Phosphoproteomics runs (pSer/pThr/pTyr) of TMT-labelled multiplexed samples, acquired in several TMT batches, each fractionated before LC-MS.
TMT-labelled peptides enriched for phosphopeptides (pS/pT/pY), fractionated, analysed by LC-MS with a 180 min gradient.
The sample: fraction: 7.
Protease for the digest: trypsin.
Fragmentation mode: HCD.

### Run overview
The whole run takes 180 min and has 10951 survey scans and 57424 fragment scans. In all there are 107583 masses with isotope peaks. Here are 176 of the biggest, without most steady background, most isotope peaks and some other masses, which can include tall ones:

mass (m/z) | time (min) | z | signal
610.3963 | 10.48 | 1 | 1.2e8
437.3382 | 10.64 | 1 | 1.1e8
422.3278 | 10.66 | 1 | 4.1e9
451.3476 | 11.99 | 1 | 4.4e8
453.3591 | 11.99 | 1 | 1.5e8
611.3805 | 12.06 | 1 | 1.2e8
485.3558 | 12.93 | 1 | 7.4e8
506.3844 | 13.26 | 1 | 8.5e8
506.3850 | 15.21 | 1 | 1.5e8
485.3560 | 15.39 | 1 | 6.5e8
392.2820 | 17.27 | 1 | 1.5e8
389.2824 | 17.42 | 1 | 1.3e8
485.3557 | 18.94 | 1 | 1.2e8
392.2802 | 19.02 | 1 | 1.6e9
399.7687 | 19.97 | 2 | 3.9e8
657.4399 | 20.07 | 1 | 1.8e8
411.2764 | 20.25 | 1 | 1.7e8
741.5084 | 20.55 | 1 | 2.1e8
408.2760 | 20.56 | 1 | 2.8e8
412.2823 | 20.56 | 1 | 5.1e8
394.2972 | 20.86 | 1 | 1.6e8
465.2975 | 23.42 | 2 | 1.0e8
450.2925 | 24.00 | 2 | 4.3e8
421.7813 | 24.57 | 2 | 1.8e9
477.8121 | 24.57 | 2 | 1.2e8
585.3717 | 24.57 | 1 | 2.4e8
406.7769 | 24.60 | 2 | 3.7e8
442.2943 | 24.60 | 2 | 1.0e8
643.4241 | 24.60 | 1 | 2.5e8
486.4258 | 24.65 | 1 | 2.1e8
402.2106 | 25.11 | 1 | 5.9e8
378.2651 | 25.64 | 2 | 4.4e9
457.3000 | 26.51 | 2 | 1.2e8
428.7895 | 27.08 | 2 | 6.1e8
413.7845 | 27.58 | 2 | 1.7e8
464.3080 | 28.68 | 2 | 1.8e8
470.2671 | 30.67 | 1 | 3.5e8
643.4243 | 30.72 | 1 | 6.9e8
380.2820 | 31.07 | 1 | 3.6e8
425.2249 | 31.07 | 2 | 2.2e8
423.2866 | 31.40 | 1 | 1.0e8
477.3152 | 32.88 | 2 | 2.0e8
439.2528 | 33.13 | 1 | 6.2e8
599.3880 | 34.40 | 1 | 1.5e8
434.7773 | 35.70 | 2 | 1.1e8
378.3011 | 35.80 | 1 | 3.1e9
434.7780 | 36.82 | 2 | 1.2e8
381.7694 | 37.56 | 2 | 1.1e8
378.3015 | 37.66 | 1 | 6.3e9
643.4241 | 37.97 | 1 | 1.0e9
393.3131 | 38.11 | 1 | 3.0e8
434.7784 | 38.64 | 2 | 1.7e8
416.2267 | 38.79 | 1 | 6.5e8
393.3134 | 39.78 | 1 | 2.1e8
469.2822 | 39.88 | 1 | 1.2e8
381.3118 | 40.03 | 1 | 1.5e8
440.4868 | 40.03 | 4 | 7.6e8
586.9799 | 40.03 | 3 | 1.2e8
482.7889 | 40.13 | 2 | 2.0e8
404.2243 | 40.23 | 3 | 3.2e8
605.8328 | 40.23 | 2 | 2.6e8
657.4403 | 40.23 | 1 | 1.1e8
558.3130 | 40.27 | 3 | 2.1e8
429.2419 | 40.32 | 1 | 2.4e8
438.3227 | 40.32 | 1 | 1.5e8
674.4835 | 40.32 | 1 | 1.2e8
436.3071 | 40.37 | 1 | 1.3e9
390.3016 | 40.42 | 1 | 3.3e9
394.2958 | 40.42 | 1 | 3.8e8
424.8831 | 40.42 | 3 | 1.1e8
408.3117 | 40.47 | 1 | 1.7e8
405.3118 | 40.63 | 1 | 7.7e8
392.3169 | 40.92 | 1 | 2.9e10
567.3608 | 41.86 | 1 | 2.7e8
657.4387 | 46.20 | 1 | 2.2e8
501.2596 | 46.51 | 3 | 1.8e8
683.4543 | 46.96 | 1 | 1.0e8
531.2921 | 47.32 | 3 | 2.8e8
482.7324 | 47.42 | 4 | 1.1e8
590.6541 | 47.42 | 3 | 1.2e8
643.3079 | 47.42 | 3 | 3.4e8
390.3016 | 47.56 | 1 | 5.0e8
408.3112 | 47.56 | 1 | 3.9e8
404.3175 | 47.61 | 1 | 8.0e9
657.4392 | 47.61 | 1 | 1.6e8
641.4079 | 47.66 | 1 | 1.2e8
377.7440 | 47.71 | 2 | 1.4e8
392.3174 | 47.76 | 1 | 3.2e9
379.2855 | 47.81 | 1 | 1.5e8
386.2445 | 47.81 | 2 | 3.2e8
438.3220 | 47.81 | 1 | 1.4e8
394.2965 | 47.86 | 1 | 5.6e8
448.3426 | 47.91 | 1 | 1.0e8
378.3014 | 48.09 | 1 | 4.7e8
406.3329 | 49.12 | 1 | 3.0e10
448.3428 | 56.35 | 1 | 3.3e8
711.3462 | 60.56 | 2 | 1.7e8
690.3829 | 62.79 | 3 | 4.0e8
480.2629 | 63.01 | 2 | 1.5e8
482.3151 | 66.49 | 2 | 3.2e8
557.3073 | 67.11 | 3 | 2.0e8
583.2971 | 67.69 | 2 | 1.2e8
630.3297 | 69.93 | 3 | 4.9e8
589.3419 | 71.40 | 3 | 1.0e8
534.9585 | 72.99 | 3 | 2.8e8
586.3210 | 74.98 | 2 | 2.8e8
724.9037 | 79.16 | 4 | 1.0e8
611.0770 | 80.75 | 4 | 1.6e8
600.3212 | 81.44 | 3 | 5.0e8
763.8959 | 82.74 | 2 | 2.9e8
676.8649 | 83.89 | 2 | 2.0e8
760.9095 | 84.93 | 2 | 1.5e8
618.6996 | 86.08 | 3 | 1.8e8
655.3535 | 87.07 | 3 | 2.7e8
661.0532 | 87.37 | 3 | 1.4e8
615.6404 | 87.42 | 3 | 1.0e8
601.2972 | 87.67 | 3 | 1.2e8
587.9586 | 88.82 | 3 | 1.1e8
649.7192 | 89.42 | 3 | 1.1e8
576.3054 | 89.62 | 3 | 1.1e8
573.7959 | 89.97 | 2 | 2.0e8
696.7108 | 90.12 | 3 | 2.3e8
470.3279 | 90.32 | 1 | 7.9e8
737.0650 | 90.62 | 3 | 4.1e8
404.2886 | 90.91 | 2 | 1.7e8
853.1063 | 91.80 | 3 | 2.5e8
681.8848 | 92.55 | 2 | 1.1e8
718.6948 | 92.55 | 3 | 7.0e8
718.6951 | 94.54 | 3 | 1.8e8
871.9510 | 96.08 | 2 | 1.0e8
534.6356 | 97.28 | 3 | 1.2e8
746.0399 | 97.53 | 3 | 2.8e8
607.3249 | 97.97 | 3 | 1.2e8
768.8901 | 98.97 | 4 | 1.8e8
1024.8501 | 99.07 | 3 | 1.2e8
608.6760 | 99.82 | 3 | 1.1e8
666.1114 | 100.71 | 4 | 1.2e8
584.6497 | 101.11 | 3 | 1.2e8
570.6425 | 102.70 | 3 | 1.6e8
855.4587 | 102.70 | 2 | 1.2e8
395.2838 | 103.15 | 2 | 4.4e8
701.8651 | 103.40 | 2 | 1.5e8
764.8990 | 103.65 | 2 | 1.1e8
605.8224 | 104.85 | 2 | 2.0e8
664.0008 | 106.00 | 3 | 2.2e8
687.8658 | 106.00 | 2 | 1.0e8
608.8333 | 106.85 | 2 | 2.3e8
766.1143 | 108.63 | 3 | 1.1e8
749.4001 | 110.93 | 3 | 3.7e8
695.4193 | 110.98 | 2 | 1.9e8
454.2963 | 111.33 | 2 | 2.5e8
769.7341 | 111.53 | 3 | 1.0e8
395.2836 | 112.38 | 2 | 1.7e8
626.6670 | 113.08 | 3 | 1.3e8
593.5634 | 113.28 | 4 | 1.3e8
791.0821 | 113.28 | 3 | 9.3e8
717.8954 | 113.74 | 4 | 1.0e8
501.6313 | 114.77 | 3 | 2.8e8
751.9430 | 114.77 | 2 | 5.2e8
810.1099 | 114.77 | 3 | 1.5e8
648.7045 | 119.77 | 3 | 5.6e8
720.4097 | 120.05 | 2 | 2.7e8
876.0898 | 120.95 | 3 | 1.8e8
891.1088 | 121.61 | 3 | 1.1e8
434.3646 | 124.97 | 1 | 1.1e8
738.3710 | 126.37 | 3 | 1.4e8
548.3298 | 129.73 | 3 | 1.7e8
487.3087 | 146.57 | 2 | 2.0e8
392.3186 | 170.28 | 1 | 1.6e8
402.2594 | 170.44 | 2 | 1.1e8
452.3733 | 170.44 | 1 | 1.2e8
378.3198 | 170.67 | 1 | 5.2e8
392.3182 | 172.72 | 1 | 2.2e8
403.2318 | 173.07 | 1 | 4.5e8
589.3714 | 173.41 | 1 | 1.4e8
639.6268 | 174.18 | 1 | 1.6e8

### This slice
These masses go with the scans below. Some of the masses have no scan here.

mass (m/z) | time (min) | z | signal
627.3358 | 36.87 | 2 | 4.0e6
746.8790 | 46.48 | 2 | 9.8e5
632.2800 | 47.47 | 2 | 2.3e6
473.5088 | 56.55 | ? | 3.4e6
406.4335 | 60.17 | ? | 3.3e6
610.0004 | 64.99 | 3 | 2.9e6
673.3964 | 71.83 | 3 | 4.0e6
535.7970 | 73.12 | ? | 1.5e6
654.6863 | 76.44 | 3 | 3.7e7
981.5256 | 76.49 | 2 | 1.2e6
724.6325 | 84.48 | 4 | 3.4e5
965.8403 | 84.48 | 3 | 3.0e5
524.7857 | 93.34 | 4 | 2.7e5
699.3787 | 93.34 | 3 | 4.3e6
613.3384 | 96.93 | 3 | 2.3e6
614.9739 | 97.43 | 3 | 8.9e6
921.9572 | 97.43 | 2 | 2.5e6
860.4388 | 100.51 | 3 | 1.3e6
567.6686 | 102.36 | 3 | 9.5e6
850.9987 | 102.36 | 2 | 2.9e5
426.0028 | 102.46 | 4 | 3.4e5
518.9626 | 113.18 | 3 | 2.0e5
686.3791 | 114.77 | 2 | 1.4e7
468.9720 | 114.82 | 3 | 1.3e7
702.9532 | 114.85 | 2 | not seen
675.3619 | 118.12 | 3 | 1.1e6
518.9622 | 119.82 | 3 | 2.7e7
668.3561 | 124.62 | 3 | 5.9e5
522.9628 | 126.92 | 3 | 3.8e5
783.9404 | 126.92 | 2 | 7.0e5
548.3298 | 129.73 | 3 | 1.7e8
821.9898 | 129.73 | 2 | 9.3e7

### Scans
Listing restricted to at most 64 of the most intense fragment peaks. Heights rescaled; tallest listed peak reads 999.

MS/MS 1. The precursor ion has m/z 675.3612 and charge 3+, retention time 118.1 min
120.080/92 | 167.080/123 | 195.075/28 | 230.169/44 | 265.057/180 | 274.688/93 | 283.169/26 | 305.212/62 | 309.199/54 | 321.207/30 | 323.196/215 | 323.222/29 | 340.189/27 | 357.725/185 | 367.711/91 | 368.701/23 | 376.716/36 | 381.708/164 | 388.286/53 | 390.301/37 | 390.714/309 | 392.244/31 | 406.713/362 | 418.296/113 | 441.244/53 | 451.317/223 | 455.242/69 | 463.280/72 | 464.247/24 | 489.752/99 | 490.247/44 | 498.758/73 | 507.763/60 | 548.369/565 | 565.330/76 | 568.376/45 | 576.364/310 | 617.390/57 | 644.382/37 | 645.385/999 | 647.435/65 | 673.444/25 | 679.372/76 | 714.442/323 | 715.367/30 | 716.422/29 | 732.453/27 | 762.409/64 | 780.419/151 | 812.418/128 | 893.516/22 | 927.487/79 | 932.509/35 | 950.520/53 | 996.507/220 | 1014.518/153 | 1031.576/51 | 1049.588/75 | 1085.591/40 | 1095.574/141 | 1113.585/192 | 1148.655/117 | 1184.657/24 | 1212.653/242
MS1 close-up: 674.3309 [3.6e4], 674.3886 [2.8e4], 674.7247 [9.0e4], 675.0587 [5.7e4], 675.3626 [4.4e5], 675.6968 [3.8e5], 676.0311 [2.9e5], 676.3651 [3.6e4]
Best candidate: (+304.21)-IM(+15.99)NTFSVVPS(+79.97)PK(+304.21)
Match probability: 99%
Alternative assignments: none
Labelled peaks: 451.317 [y1], 548.369 [y2], 274.688 [y2^2+], 715.367 [y3], 812.418 [y4], 406.713 [y4^2+], 418.296 [b1], 565.330 [b2], 679.372 [b3], 780.419 [b4], 927.487 [b5], 1014.518 [b6], 1113.585 [b7], 1212.653 [b8], 617.390 [y3-98], 309.199 [y3-98^2+], 714.442 [y4-98], 357.725 [y4-98^2+], 716.422 [b4-64], 762.409 [b4-18], 950.520 [b6-64], 996.507 [b6-18], 1049.588 [b7-64], 1095.574 [b7-18], 1148.655 [b8-64], 390.301 [a1], 1085.591 [a7], 1184.657 [a8], 265.057 [int. PS(+79.97)], 120.080 [imm F], 305.212 [intact tag]

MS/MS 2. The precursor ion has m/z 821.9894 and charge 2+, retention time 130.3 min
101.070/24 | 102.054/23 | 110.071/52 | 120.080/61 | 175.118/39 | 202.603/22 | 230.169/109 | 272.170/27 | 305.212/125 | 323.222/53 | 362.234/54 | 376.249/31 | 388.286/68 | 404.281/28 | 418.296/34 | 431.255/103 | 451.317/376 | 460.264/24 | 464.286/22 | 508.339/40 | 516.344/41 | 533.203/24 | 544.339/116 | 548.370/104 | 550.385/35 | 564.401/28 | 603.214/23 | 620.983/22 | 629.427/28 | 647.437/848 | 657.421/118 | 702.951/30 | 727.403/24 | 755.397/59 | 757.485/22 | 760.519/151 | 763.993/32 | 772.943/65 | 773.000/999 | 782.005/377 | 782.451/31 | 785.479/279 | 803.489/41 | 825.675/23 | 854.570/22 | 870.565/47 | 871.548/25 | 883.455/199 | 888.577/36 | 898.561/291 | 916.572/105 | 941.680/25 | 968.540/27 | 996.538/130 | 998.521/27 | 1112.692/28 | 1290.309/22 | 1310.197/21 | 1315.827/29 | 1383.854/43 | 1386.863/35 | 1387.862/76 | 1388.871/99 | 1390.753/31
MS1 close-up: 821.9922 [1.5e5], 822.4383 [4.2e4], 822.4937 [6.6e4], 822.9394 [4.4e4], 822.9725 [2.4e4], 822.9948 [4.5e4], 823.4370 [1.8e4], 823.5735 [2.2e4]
Best candidate: (+304.21)-GS(+79.97)LLQIPVK(+304.21)
Match probability: 95%
Alternative assignments: none
Labelled peaks: 451.317 [y1], 550.385 [y2], 647.437 [y3], 760.519 [y4], 888.577 [y5], 362.234 [b1], 755.397 [b4], 883.455 [b5], 996.538 [b6], 629.427 [y3-18], 871.548 [y5-17], 431.255 [b2-98], 544.339 [b3-98], 657.421 [b4-98], 785.479 [b5-98], 898.561 [b6-98], 727.403 [a4], 968.540 [a6], 773.000 [prec-98^2+], 101.070 [imm Q], 305.212 [intact tag]

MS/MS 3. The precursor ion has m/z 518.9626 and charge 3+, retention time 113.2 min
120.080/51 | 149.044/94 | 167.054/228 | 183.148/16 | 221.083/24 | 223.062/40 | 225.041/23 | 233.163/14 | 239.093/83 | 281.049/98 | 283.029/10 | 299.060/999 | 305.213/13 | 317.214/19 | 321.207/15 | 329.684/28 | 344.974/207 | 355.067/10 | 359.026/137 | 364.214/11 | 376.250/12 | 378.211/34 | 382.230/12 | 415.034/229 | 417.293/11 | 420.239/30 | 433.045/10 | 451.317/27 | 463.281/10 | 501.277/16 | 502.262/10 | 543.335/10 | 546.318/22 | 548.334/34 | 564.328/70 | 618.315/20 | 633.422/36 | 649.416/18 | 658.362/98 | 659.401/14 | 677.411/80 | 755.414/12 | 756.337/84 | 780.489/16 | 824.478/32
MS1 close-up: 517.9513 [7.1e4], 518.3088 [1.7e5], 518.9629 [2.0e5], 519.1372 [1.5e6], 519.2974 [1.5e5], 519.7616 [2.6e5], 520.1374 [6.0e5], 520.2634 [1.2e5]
Best candidate: (+304.21)-ASTIFLS(+79.97)K(+304.21)
Match probability: 90%
Alternative assignments: none
Labelled peaks: 451.317 [y1], 618.315 [y2], 376.250 [b1], 463.281 [b2], 564.328 [b3], 677.411 [b4], 824.478 [b5], 633.422 [y3-98], 317.214 [y3-98^2+], 780.489 [y4-98], 546.318 [b3-18], 659.401 [b4-18], 649.416 [a4], 120.080 [imm F], 305.213 [intact tag]

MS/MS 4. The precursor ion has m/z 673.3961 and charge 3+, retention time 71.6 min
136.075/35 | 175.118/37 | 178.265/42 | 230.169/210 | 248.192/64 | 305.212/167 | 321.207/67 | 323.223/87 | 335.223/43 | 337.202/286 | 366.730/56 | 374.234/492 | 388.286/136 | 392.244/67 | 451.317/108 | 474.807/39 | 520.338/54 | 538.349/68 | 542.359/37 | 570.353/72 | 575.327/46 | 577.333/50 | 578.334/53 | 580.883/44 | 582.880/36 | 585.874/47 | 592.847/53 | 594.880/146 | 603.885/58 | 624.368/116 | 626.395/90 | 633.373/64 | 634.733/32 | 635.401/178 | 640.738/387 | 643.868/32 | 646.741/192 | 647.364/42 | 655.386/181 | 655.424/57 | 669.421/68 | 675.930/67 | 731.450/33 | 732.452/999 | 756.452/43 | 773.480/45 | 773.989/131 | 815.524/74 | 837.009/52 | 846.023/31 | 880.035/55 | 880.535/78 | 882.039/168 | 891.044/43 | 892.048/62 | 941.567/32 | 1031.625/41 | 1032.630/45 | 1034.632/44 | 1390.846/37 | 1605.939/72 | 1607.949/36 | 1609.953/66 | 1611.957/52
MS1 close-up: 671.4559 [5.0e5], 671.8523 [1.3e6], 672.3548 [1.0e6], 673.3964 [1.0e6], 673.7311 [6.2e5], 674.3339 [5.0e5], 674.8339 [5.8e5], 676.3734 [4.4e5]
Best candidate: (+304.21)-S(+79.97)PVVSK(+304.21)PPSK(+304.21)
Match probability: 98%
Alternative assignments: none
Labelled peaks: 451.317 [y1], 538.349 [y2], 635.401 [y3], 732.452 [y4], 366.730 [y4^2+], 582.880 [y5^2+], 626.395 [y6^2+], 675.930 [y7^2+], 773.989 [y9^2+], 643.868 [b6^2+], 520.338 [y2-18], 570.353 [b3-98], 669.421 [b4-98], 756.452 [b5-98], 594.880 [b6-98^2+], 640.738 [prec-98^3+], 815.524 [int. PVVSK(+304.21)], 305.212 [intact tag]

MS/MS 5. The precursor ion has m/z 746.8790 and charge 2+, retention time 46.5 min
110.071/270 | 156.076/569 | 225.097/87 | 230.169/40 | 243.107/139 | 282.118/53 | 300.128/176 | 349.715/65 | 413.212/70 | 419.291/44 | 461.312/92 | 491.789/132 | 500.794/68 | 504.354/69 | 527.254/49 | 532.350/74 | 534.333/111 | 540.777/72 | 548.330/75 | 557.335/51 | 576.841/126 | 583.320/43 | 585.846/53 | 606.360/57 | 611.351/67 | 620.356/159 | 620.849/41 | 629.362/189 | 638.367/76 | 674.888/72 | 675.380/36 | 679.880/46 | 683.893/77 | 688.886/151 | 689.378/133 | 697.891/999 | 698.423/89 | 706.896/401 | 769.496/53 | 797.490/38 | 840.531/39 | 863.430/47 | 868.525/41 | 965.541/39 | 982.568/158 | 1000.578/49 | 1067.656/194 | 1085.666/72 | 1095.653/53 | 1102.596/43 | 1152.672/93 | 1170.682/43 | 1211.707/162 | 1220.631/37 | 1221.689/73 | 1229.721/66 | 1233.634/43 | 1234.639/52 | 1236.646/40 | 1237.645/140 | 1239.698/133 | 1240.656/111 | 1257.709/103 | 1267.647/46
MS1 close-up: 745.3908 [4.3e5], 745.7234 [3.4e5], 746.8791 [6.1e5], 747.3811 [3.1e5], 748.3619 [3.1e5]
Best candidate: (+304.21)-RAPS(+79.97)VANIGSH
Match probability: 99%
Alternative assignments: none
Labelled peaks: 156.076 [y1], 243.107 [y2], 300.128 [y3], 413.212 [y4], 527.254 [y5], 461.312 [b1], 532.350 [b2], 540.777 [b7^2+], 225.097 [y2-18], 282.118 [y3-18], 863.430 [y9-98], 698.423 [b4-98], 797.490 [b5-98], 868.525 [b6-98], 982.568 [b7-98], 491.789 [b7-98^2+], 1095.653 [b8-98], 548.330 [b8-98^2+], 1152.672 [b9-98], 1233.634 [b9-17], 576.841 [b9-98^2+], 1239.698 [b10-98], 620.356 [b10-98^2+], 504.354 [a2], 697.891 [prec-98^2+], 110.071 [imm H], 1234.639 [b9-17 M+1]

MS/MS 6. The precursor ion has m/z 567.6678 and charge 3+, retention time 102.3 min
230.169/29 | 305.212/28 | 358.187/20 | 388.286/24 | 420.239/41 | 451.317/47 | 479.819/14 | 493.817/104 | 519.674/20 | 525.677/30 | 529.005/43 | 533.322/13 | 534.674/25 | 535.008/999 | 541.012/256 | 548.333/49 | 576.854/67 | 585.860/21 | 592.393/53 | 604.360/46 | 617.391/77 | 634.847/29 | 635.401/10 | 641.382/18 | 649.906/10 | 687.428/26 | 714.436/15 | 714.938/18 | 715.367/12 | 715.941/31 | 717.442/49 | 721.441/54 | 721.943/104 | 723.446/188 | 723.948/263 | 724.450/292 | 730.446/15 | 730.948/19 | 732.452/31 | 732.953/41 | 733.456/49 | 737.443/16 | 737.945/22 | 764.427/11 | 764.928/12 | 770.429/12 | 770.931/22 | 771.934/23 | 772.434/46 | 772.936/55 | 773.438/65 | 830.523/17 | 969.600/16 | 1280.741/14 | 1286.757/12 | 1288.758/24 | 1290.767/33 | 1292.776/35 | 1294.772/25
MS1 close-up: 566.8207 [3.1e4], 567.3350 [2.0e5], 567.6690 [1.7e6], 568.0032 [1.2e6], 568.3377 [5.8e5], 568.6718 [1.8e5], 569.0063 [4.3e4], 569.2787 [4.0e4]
Best candidate: (+304.21)-DLALLRPS(+79.97)K(+304.21)
Match probability: 99%
Alternative assignments: none
Labelled peaks: 451.317 [y1], 715.367 [y3], 358.187 [y3^2+], 641.382 [y8^2+], 420.239 [b1], 533.322 [b2], 604.360 [b3], 717.442 [b4], 830.523 [b5], 493.817 [b6^2+], 617.391 [y3-98], 592.393 [y8-98^2+], 969.600 [b6-17], 576.854 [b8-98^2+], 535.008 [prec-98^3+], 305.212 [intact tag]

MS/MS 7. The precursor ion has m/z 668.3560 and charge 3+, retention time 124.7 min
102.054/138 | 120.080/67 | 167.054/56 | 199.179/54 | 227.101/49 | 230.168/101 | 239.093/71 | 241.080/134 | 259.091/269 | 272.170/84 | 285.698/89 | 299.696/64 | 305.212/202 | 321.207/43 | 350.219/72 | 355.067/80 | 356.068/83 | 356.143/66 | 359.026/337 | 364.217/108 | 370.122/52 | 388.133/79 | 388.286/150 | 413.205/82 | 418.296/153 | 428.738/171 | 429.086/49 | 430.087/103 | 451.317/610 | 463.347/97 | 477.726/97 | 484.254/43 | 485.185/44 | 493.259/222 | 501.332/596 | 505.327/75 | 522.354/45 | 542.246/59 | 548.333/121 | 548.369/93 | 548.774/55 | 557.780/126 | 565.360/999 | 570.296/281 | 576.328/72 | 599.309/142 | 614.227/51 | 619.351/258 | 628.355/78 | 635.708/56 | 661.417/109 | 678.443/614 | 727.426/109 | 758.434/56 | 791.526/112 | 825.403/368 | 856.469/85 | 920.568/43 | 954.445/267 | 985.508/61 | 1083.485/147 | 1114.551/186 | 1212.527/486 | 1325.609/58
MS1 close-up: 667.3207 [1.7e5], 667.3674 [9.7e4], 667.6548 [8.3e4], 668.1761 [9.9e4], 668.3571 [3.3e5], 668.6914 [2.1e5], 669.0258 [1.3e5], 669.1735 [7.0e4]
Best candidate: (+304.21)-LT(+79.97)PEEEEILNK(+304.21)
Match probability: 99%
Alternative assignments: none
Labelled peaks: 451.317 [y1], 565.360 [y2], 678.443 [y3], 791.526 [y4], 920.568 [y5], 418.296 [b1], 599.309 [b2], 825.403 [b4], 954.445 [b5], 1083.485 [b6], 1212.527 [b7], 1325.609 [b8], 548.333 [y2-17], 661.417 [y3-17], 501.332 [b2-98], 727.426 [b4-98], 856.469 [b5-98], 985.508 [b6-98], 1114.551 [b7-98], 227.101 [int. PE], 241.080 [int. EE-18], 259.091 [int. EE], 356.143 [int. PEE], 370.122 [int. EEE-18], 388.133 [int. EEE], 485.185 [int. PEEE], 614.227 [int. PEEEE], 102.054 [imm E], 305.212 [intact tag]

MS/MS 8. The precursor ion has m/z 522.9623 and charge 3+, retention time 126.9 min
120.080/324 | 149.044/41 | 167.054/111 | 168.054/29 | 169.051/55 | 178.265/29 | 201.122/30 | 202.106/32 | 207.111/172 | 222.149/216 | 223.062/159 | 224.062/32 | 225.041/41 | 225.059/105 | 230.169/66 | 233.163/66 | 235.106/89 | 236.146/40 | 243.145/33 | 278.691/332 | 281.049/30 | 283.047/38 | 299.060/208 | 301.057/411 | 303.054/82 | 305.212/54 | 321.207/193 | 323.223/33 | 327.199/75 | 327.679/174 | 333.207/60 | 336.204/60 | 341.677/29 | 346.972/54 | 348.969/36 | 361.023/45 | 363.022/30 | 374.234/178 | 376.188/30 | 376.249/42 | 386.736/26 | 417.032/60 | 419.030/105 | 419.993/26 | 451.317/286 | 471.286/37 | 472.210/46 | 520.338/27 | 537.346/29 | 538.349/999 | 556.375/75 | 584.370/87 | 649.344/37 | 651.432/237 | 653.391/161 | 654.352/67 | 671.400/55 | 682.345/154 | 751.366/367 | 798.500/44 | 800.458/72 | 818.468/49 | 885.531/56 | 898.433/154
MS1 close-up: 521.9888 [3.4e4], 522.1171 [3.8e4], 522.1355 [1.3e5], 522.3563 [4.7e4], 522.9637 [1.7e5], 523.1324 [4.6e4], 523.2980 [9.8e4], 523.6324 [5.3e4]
Best candidate: (+304.21)-S(+79.97)PISFLSK(+304.21)
Match probability: 99%
Alternative assignments: none
Labelled peaks: 451.317 [y1], 538.349 [y2], 651.432 [y3], 798.500 [y4], 885.531 [y5], 472.210 [b1], 682.345 [b3], 520.338 [y2-18], 471.286 [b2-98], 584.370 [b3-98], 671.400 [b4-98], 751.366 [b4-18], 818.468 [b5-98], 898.433 [b5-18], 654.352 [a3], 201.122 [int. IS], 207.111 [int. SF-28], 235.106 [int. SF], 120.080 [imm F], 305.212 [intact tag]

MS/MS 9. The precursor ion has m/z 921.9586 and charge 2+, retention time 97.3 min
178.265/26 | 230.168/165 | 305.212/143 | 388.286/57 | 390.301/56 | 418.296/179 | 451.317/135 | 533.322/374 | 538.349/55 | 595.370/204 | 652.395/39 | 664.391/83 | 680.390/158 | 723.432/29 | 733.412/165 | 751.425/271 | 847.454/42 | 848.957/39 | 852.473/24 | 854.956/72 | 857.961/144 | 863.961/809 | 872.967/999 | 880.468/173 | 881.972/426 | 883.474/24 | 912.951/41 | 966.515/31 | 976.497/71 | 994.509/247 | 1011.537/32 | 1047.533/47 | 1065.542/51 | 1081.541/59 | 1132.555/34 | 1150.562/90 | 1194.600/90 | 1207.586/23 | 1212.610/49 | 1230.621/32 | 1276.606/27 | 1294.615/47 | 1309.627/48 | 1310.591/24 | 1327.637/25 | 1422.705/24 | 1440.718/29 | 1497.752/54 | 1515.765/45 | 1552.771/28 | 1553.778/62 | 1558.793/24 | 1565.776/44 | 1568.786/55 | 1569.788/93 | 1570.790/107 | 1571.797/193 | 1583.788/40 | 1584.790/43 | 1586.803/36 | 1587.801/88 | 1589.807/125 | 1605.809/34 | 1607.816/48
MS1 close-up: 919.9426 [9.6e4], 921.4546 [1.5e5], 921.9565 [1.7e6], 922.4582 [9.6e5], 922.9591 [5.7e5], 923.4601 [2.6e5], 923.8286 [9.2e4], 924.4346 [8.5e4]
Best candidate: (+304.21)-LDFAENSS(+79.97)GSK(+304.21)
Match probability: 98%
Alternative assignments: none
Labelled peaks: 451.317 [y1], 538.349 [y2], 595.370 [y3], 1310.591 [y9], 418.296 [b1], 533.322 [b2], 680.390 [b3], 751.425 [b4], 880.468 [b5], 994.509 [b6], 1081.541 [b7], 664.391 [y4-98], 1065.542 [y8-98], 1212.610 [y9-98], 1327.637 [y10-98], 733.412 [b4-18], 976.497 [b6-18], 1150.562 [b8-98], 1207.586 [b9-98], 1294.615 [b10-98], 390.301 [a1], 652.395 [a3], 723.432 [a4], 852.473 [a5], 966.515 [a6], 872.967 [prec-98^2+], 912.951 [prec-18^2+], 305.212 [intact tag]

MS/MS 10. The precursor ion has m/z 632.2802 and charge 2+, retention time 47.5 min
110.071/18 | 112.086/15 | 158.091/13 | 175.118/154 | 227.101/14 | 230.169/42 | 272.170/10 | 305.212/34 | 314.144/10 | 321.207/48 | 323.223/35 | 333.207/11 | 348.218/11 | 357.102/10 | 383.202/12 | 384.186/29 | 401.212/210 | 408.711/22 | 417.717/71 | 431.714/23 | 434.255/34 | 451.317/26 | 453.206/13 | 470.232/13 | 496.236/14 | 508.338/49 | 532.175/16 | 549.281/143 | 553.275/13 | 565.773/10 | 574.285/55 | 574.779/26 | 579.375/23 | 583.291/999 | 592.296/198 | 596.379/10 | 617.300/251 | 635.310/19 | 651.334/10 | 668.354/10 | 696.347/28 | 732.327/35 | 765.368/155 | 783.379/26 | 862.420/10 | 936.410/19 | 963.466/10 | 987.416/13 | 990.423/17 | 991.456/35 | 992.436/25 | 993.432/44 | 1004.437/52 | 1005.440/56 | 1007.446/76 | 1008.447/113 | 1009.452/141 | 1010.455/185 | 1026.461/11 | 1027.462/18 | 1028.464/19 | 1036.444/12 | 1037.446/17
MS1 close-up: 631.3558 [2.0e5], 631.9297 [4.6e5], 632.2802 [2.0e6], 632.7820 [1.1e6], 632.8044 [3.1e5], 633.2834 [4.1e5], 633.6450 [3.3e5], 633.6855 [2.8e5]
Best candidate: (+304.21)-EDFS(+79.97)PER
Match probability: 99%
Alternative assignments: none
Labelled peaks: 175.118 [y1], 401.212 [y3], 434.255 [b1], 549.281 [b2], 696.347 [b3], 158.091 [y1-17], 383.202 [y3-18], 384.186 [y3-17], 470.232 [y4-98], 617.300 [y5-98], 732.327 [y6-98], 765.368 [b4-98], 862.420 [b5-98], 991.456 [b6-98], 668.354 [a3], 583.291 [prec-98^2+], 227.101 [int. PE], 112.086 [imm R-17], 305.212 [intact tag]

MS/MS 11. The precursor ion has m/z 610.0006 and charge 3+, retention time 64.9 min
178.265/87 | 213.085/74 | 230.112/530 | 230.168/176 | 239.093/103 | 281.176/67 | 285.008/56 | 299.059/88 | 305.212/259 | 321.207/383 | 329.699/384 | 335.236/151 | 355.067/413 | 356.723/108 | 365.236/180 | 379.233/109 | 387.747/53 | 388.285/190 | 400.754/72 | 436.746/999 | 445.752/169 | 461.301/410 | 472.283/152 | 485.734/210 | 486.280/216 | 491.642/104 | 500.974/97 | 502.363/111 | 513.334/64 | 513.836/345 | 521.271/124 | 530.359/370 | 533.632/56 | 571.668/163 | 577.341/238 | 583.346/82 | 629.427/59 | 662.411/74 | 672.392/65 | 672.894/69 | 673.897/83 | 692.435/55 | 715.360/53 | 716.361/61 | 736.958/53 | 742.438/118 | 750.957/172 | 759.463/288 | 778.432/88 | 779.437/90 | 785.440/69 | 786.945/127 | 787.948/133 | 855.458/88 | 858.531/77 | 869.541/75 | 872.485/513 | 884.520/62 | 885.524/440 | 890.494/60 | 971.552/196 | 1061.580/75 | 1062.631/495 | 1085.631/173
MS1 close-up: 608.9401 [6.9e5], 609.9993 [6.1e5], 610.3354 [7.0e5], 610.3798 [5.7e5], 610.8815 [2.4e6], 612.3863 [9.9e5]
Best candidate: (+304.21)-RAGS(+79.97)VDVPK(+304.21)PN
Match probability: 99%
Alternative assignments: none
Labelled peaks: 230.112 [y2], 662.411 [y3], 759.463 [y4], 858.531 [y5], 485.734 [b6^2+], 213.085 [y2-17], 742.438 [y4-17], 329.699 [b4-98^2+], 379.233 [b5-98^2+], 872.485 [b6-98], 436.746 [b6-98^2+], 971.552 [b7-98], 486.280 [b7-98^2+], 750.957 [b9-98^2+], 577.341 [prec-98^3+], 629.427 [int. VPK(+304.21)], 305.212 [intact tag]

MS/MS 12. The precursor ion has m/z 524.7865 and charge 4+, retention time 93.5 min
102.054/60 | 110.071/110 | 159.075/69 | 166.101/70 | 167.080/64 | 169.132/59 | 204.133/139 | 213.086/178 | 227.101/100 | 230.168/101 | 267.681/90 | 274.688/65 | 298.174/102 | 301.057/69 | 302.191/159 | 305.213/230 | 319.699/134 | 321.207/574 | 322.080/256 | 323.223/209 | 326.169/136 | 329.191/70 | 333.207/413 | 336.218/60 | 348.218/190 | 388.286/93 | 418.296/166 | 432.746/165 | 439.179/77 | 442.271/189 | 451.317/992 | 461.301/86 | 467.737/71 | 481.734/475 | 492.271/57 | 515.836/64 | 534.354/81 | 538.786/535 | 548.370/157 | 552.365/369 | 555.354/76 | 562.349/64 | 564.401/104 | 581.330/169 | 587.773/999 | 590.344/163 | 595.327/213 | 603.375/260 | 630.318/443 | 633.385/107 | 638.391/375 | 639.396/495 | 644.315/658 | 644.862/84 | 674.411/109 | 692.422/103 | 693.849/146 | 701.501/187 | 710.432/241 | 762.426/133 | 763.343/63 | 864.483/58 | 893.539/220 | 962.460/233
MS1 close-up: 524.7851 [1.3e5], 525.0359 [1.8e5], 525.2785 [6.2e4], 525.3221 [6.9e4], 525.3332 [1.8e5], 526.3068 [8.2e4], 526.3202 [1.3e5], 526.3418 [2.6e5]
Best candidate: (+304.21)-HLT(+79.97)PEPDIVASTK(+304.21)
Match probability: 99%
Alternative assignments: none
Labelled peaks: 451.317 [y1], 552.365 [y2], 639.396 [y3], 710.432 [y4], 442.271 [b1], 555.354 [b2], 962.460 [b5], 481.734 [b5^2+], 587.773 [b7^2+], 644.315 [b8^2+], 693.849 [b9^2+], 534.354 [y2-18], 267.681 [y2-18^2+], 692.422 [y4-18], 638.391 [b3-98], 319.699 [b3-98^2+], 864.483 [b5-98], 432.746 [b5-98^2+], 538.786 [b7-98^2+], 595.327 [b8-98^2+], 644.862 [b9-98^2+], 159.075 [int. AS], 213.086 [int. PD], 227.101 [int. PE], 326.169 [int. PDI], 439.179 [int. PEPD], 102.054 [imm E], 110.071 [imm H], 305.213 [intact tag]

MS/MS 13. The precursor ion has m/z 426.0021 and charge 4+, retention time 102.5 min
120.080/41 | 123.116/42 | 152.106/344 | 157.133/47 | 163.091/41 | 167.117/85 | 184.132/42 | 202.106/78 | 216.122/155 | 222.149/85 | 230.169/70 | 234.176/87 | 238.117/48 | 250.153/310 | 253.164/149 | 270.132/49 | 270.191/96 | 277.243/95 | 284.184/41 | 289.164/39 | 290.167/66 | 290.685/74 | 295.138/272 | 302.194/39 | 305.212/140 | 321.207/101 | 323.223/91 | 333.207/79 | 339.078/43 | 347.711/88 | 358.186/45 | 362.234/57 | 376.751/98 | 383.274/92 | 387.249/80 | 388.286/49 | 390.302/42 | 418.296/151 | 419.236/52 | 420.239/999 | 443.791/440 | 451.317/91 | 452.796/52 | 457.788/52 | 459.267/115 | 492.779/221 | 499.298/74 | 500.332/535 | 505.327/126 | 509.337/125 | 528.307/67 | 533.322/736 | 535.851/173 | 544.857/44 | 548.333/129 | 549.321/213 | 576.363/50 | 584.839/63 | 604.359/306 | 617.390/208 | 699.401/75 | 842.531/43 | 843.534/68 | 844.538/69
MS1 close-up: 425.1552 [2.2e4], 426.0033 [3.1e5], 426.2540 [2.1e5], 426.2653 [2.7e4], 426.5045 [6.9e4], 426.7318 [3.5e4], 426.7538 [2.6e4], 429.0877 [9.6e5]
The same neutral mass as scan 6, at another charge and at about the same time. Shared peaks include scan 6's b1, b2, b3, y1 and y3^2+.
Best candidate: (+304.21)-DLALLRPS(+79.97)K(+304.21)
Match probability: 98%
Alternative assignments: none
Labelled peaks: 451.317 [y1], 358.186 [y3^2+], 492.779 [y5^2+], 549.321 [y6^2+], 584.839 [y7^2+], 420.239 [b1], 533.322 [b2], 604.359 [b3], 617.390 [y3-98], 387.249 [y4-98^2+], 443.791 [y5-98^2+], 500.332 [y6-98^2+], 535.851 [y7-98^2+], 505.327 [a2], 576.363 [a3], 270.191 [int. LR], 383.274 [int. LLR], 305.212 [intact tag]

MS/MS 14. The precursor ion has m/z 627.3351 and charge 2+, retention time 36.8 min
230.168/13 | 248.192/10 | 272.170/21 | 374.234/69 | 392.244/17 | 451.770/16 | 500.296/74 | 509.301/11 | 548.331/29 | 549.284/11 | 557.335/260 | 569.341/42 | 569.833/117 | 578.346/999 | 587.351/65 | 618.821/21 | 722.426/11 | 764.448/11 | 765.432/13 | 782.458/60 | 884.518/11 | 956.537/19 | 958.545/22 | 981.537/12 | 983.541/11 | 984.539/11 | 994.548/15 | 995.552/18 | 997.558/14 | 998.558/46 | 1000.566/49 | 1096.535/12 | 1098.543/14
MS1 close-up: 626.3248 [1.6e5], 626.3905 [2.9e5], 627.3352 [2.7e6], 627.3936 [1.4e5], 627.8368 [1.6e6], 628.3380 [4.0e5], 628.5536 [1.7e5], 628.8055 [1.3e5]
Best candidate: (+304.21)-S(+79.97)PSGLRPR
Match probability: 45%
Alternative assignments: none
Labelled peaks: 272.170 [y2], 782.458 [y7], 764.448 [y7-18], 765.432 [y7-17], 884.518 [b6-98], 578.346 [prec-98^2+], 618.821 [prec-17^2+]

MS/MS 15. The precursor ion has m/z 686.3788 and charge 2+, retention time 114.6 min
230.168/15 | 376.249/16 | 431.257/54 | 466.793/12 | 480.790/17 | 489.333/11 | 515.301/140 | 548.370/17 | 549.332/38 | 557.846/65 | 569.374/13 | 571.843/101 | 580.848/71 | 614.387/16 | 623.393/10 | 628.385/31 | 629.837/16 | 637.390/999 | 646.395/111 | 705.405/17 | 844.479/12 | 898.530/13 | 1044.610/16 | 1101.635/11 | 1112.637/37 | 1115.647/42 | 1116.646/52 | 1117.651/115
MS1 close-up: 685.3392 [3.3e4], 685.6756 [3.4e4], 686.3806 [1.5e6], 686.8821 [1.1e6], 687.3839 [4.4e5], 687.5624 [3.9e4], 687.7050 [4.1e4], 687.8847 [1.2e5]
Best candidate: (+304.21)-ALSERVS(+79.97)IL
Match probability: 99%
Alternative assignments: none
Labelled peaks: 376.249 [b1], 489.333 [b2], 705.405 [b4], 431.257 [b5^2+], 480.790 [b6^2+], 569.374 [y5-98], 898.530 [y8-98], 844.479 [b5-17], 515.301 [b7-98^2+], 571.843 [b8-98^2+], 548.370 [a3], 637.390 [prec-98^2+]

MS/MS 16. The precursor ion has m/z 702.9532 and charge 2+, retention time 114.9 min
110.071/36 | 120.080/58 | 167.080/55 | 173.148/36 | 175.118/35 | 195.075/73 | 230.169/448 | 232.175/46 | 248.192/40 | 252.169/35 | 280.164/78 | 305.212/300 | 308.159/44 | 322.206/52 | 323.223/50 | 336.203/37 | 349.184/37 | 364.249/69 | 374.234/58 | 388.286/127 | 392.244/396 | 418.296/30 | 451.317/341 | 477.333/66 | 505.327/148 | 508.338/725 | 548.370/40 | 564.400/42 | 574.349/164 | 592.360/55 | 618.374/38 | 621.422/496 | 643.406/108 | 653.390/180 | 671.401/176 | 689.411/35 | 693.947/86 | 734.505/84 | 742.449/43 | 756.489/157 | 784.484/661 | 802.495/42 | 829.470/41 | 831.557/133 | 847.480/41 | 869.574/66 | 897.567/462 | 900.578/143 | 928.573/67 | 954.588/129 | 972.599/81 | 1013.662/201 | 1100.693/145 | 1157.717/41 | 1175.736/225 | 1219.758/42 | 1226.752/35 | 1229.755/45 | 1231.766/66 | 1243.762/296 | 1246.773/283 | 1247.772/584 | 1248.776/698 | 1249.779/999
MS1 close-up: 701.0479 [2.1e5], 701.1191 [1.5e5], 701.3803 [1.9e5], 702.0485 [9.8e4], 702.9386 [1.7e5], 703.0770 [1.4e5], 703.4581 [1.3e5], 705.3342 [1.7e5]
Best candidate: (+304.21)-SLS(-18.01)PIIGK(+304.21)
Match probability: 90%
Alternative assignments: none
Labelled peaks: 451.317 [y1], 508.338 [y2], 621.422 [y3], 734.505 [y4], 831.557 [y5], 900.578 [y6], 1013.662 [y7], 392.244 [b1], 505.327 [b2], 574.349 [b3], 671.401 [b4], 784.484 [b5], 897.567 [b6], 954.588 [b7], 653.390 [b4-18], 364.249 [a1], 477.333 [a2], 643.406 [a4], 756.489 [a5], 869.574 [a6], 693.947 [prec-18^2+], 167.080 [int. S(-18.01)P], 280.164 [int. LS(-18.01)P], 305.212 [intact tag]

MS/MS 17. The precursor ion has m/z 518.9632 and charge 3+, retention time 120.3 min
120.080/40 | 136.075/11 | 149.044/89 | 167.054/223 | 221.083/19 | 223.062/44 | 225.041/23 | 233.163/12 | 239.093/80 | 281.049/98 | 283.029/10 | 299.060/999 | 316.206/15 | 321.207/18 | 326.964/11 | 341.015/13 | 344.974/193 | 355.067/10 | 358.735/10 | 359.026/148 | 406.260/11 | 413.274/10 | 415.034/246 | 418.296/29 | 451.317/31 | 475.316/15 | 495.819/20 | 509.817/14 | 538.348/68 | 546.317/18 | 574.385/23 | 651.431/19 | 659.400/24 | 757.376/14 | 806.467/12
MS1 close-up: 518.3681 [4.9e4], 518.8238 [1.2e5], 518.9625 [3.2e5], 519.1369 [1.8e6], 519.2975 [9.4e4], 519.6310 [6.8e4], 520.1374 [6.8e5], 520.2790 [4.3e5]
Best candidate: (+304.21)-AS(+79.97)TIFLSK(+304.21)
Match probability: 50%
Alternative assignments: (+304.21)-AST(+79.97)IFLSK(+304.21) - 30%
Labelled peaks for the first candidate: 451.317 [y1], 538.348 [y2], 651.431 [y3], 757.376 [b4], 546.317 [b3-98], 659.400 [b4-98], 806.467 [b5-98], 120.080 [imm F]

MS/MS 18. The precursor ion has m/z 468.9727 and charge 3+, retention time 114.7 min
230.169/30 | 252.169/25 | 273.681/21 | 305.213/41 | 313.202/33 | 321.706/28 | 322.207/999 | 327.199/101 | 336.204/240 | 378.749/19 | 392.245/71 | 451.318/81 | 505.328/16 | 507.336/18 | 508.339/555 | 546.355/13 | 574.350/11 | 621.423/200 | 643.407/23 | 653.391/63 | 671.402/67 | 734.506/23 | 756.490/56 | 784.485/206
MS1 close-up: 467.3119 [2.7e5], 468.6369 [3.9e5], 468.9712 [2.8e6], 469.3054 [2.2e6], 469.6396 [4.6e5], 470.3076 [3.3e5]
Same neutral mass as scan 16, at another charge and at about the same time. Shared peaks include that scan's b2, b3, b4, b5, y1, y2, y3 and y4.
Best candidate: (+304.21)-SLS(-18.01)PIIGK(+304.21)
Match probability: 90%
Alternative assignments: none
Labelled peaks: 451.318 [y1], 508.339 [y2], 621.423 [y3], 734.506 [y4], 507.336 [y7^2+], 392.245 [b1], 505.328 [b2], 574.350 [b3], 671.402 [b4], 784.485 [b5], 653.391 [b4-18], 546.355 [a3], 643.407 [a4], 756.490 [a5], 305.213 [intact tag]

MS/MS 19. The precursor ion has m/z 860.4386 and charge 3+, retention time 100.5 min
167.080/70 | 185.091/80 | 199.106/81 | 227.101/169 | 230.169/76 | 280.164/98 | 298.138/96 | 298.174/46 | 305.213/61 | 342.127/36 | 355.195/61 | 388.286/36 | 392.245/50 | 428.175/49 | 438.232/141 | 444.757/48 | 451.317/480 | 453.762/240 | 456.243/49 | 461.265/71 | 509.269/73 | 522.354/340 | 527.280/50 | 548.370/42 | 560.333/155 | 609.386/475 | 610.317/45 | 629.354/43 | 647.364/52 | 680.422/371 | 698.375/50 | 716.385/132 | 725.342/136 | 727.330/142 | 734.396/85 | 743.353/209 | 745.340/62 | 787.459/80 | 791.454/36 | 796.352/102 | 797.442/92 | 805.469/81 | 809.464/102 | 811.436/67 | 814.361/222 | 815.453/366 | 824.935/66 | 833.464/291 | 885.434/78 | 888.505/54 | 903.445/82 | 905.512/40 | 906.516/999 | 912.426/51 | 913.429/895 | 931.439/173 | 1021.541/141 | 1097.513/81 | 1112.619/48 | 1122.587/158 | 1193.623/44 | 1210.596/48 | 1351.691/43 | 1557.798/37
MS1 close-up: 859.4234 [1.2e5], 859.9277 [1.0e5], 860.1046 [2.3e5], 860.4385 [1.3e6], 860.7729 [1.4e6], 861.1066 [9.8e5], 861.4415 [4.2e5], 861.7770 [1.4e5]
Best candidate: (+304.21)-SS(+79.97)VSSVPSLGTATDPEASAK(+304.21)
Match probability: 98%
Alternative assignments: none
Labelled peaks: 451.317 [y1], 522.354 [y2], 609.386 [y3], 680.422 [y4], 809.464 [y5], 906.516 [y6], 453.762 [y6^2+], 1021.541 [y7], 1122.587 [y8], 1193.623 [y9], 1351.691 [y11], 824.935 [y14^2+], 392.245 [b1], 745.340 [b4], 931.439 [b6], 791.454 [y5-18], 888.505 [y6-18], 444.757 [y6-18^2+], 461.265 [b2-98], 560.333 [b3-98], 647.364 [b4-98], 727.330 [b4-18], 734.396 [b5-98], 814.361 [b5-18], 833.464 [b6-98], 913.429 [b6-18], 1097.513 [b8-18], 1210.596 [b9-18], 903.445 [a6], 167.080 [int. PS-18], 185.091 [int. PS], 199.106 [int. PE-28], 227.101 [int. PE], 280.164 [int. PSL-18], 298.138 [int. PEA], 298.174 [int. PSL], 342.127 [int. DPE], 355.195 [int. PSLG], 456.243 [int. PSLGT], 527.280 [int. PSLGTA], 305.213 [intact tag]

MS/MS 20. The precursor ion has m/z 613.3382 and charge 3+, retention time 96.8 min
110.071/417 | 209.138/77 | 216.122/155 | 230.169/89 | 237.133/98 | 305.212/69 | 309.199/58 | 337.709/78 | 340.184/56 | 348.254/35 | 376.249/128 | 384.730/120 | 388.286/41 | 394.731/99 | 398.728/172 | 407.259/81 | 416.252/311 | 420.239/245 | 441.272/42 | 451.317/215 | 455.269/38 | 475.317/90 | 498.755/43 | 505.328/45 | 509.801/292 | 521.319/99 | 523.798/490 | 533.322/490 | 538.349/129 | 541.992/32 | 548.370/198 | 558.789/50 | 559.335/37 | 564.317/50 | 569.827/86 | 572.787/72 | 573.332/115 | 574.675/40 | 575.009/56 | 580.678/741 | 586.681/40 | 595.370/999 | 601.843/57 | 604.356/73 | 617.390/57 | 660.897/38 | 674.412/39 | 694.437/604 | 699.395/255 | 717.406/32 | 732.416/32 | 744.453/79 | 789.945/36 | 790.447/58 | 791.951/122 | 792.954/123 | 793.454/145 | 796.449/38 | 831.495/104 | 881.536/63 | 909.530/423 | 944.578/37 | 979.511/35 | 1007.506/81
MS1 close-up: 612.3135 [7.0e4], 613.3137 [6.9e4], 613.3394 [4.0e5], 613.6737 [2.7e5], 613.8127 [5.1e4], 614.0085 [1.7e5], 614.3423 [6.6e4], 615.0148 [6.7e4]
Best candidate: (+304.21)-DIPS(+79.97)PLHVGSK(+304.21)
Match probability: 95%
Alternative assignments: none
Labelled peaks: 451.317 [y1], 538.349 [y2], 595.370 [y3], 694.437 [y4], 831.495 [y5], 416.252 [y5^2+], 944.578 [y6], 521.319 [y7^2+], 420.239 [b1], 533.322 [b2], 1007.506 [b6], 572.787 [b7^2+], 604.356 [y9-98^2+], 660.897 [y10-98^2+], 699.395 [b4-98], 796.449 [b5-98], 909.530 [b6-98], 523.798 [b7-98^2+], 573.332 [b8-98^2+], 601.843 [b9-98^2+], 505.328 [a2], 979.511 [a6], 580.678 [prec-98^3+], 209.138 [int. HV-28], 237.133 [int. HV], 110.071 [imm H], 305.212 [intact tag]

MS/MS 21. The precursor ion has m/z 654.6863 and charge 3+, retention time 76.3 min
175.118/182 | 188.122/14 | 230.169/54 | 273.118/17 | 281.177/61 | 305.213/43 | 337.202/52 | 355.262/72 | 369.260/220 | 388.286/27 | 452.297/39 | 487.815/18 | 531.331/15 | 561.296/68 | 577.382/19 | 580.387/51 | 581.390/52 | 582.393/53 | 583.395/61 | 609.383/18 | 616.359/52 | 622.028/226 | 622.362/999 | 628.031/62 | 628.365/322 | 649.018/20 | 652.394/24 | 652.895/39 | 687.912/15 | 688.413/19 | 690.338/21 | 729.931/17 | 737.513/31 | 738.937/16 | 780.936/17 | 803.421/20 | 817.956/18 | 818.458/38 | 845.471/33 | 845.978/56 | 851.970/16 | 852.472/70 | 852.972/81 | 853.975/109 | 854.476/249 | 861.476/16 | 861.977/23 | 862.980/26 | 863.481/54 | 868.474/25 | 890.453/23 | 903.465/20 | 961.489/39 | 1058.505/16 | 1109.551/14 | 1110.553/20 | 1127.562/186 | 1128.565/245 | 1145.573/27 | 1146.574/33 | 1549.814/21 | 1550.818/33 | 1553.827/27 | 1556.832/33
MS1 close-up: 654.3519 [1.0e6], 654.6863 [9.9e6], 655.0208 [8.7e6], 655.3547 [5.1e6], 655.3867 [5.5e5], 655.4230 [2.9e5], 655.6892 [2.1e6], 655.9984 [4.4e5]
Best candidate: (+304.21)-K(+304.21)PS(+79.97)ASLEATVDR
Match probability: 99%
Alternative assignments: none
Labelled peaks: 175.118 [y1], 561.296 [y5], 690.338 [y6], 803.421 [y7], 890.453 [y8], 961.489 [y9], 737.513 [b1], 369.260 [b1^2+], 273.118 [y2-17], 1127.562 [y11-98], 452.297 [b3-98^2+], 487.815 [b4-98^2+], 531.331 [b5-98^2+], 652.394 [b7-98^2+], 687.912 [b8-98^2+], 622.028 [prec-98^3+], 305.213 [intact tag], 688.413 [b8-98^2+ M+1], 1128.565 [y11-98 M+1]

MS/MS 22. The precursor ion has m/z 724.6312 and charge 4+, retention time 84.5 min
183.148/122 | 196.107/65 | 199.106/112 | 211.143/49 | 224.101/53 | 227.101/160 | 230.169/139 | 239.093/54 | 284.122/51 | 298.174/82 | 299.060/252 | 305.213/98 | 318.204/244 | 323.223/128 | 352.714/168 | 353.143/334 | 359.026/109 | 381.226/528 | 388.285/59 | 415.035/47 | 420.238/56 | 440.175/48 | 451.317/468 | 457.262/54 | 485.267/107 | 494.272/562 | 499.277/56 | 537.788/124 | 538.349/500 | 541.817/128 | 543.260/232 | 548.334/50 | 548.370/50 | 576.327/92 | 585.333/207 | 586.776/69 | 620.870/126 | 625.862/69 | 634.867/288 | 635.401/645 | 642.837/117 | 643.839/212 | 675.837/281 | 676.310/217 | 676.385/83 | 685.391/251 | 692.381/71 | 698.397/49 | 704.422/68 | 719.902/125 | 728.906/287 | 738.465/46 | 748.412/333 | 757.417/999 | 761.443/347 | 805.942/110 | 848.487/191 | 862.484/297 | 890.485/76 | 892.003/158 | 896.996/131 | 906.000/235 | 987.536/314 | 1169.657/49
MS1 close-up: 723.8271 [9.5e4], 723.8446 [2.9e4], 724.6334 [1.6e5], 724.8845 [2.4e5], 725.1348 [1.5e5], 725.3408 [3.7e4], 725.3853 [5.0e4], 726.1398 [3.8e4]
Best candidate: (+304.21)-DK(+304.21)TESVTSGPLSPEGS(+79.97)PSK(+304.21)
Match probability: 99%
Alternative assignments: none
Labelled peaks: 451.317 [y1], 538.349 [y2], 635.401 [y3], 318.204 [y3^2+], 543.260 [y7^2+], 586.776 [y8^2+], 420.238 [b1], 541.817 [b4^2+], 1169.657 [b5], 585.333 [b5^2+], 634.867 [b6^2+], 685.391 [b7^2+], 728.906 [b8^2+], 757.417 [b9^2+], 805.942 [b10^2+], 862.484 [b11^2+], 906.000 [b12^2+], 704.422 [y4-98], 352.714 [y4-98^2+], 761.443 [y5-98], 381.226 [y5-98^2+], 890.485 [y6-98], 987.536 [y7-98], 494.272 [y7-98^2+], 537.788 [y8-98^2+], 576.327 [b5-18^2+], 625.862 [b6-18^2+], 676.385 [b7-18^2+], 719.902 [b8-18^2+], 748.412 [b9-18^2+], 896.996 [b12-18^2+], 183.148 [int. PL-28], 199.106 [int. PE-28], 211.143 [int. PL], 227.101 [int. PE], 284.122 [int. PEG], 298.174 [int. PLS], 305.213 [intact tag]

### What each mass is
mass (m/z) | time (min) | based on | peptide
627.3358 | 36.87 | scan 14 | (+304.21)-S(+79.97)PSGLRPR (only a guess)
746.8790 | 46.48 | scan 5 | (+304.21)-RAPS(+79.97)VANIGSH
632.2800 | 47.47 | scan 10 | (+304.21)-EDFS(+79.97)PER
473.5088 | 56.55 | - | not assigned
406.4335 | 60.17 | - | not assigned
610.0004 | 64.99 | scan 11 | (+304.21)-RAGS(+79.97)VDVPK(+304.21)PN
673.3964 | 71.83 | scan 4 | (+304.21)-S(+79.97)PVVSK(+304.21)PPSK(+304.21)
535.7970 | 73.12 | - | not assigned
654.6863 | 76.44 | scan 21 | (+304.21)-K(+304.21)PS(+79.97)ASLEATVDR
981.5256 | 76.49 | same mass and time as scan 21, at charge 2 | (+304.21)-K(+304.21)PS(+79.97)ASLEATVDR
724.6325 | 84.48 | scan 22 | (+304.21)-DK(+304.21)TESVTSGPLSPEGS(+79.97)PSK(+304.21)
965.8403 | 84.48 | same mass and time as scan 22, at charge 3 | (+304.21)-DK(+304.21)TESVTSGPLSPEGS(+79.97)PSK(+304.21)
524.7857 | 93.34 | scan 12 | (+304.21)-HLT(+79.97)PEPDIVASTK(+304.21)
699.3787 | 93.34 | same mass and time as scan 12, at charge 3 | (+304.21)-HLT(+79.97)PEPDIVASTK(+304.21)
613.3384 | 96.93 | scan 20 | (+304.21)-DIPS(+79.97)PLHVGSK(+304.21)
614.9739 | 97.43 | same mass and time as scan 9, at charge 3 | (+304.21)-LDFAENSS(+79.97)GSK(+304.21)
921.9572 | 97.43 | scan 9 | (+304.21)-LDFAENSS(+79.97)GSK(+304.21)
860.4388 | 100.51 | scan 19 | (+304.21)-SS(+79.97)VSSVPSLGTATDPEASAK(+304.21)
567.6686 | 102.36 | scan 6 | (+304.21)-DLALLRPS(+79.97)K(+304.21)
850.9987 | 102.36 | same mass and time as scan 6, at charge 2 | (+304.21)-DLALLRPS(+79.97)K(+304.21)
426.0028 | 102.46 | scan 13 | (+304.21)-DLALLRPS(+79.97)K(+304.21)
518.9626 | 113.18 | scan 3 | (+304.21)-ASTIFLS(+79.97)K(+304.21)
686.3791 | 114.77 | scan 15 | (+304.21)-ALSERVS(+79.97)IL
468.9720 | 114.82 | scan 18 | (+304.21)-SLS(-18.01)PIIGK(+304.21)
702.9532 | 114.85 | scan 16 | (+304.21)-SLS(-18.01)PIIGK(+304.21)
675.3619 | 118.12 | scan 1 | (+304.21)-IM(+15.99)NTFSVVPS(+79.97)PK(+304.21)
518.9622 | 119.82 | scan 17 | (+304.21)-AS(+79.97)TIFLSK(+304.21) (site uncertain)
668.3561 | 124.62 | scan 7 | (+304.21)-LT(+79.97)PEEEEILNK(+304.21)
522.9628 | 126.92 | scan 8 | (+304.21)-S(+79.97)PISFLSK(+304.21)
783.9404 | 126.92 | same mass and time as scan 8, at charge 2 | (+304.21)-S(+79.97)PISFLSK(+304.21)
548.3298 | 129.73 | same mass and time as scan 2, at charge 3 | (+304.21)-GS(+79.97)LLQIPVK(+304.21)
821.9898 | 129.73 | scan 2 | (+304.21)-GS(+79.97)LLQIPVK(+304.21)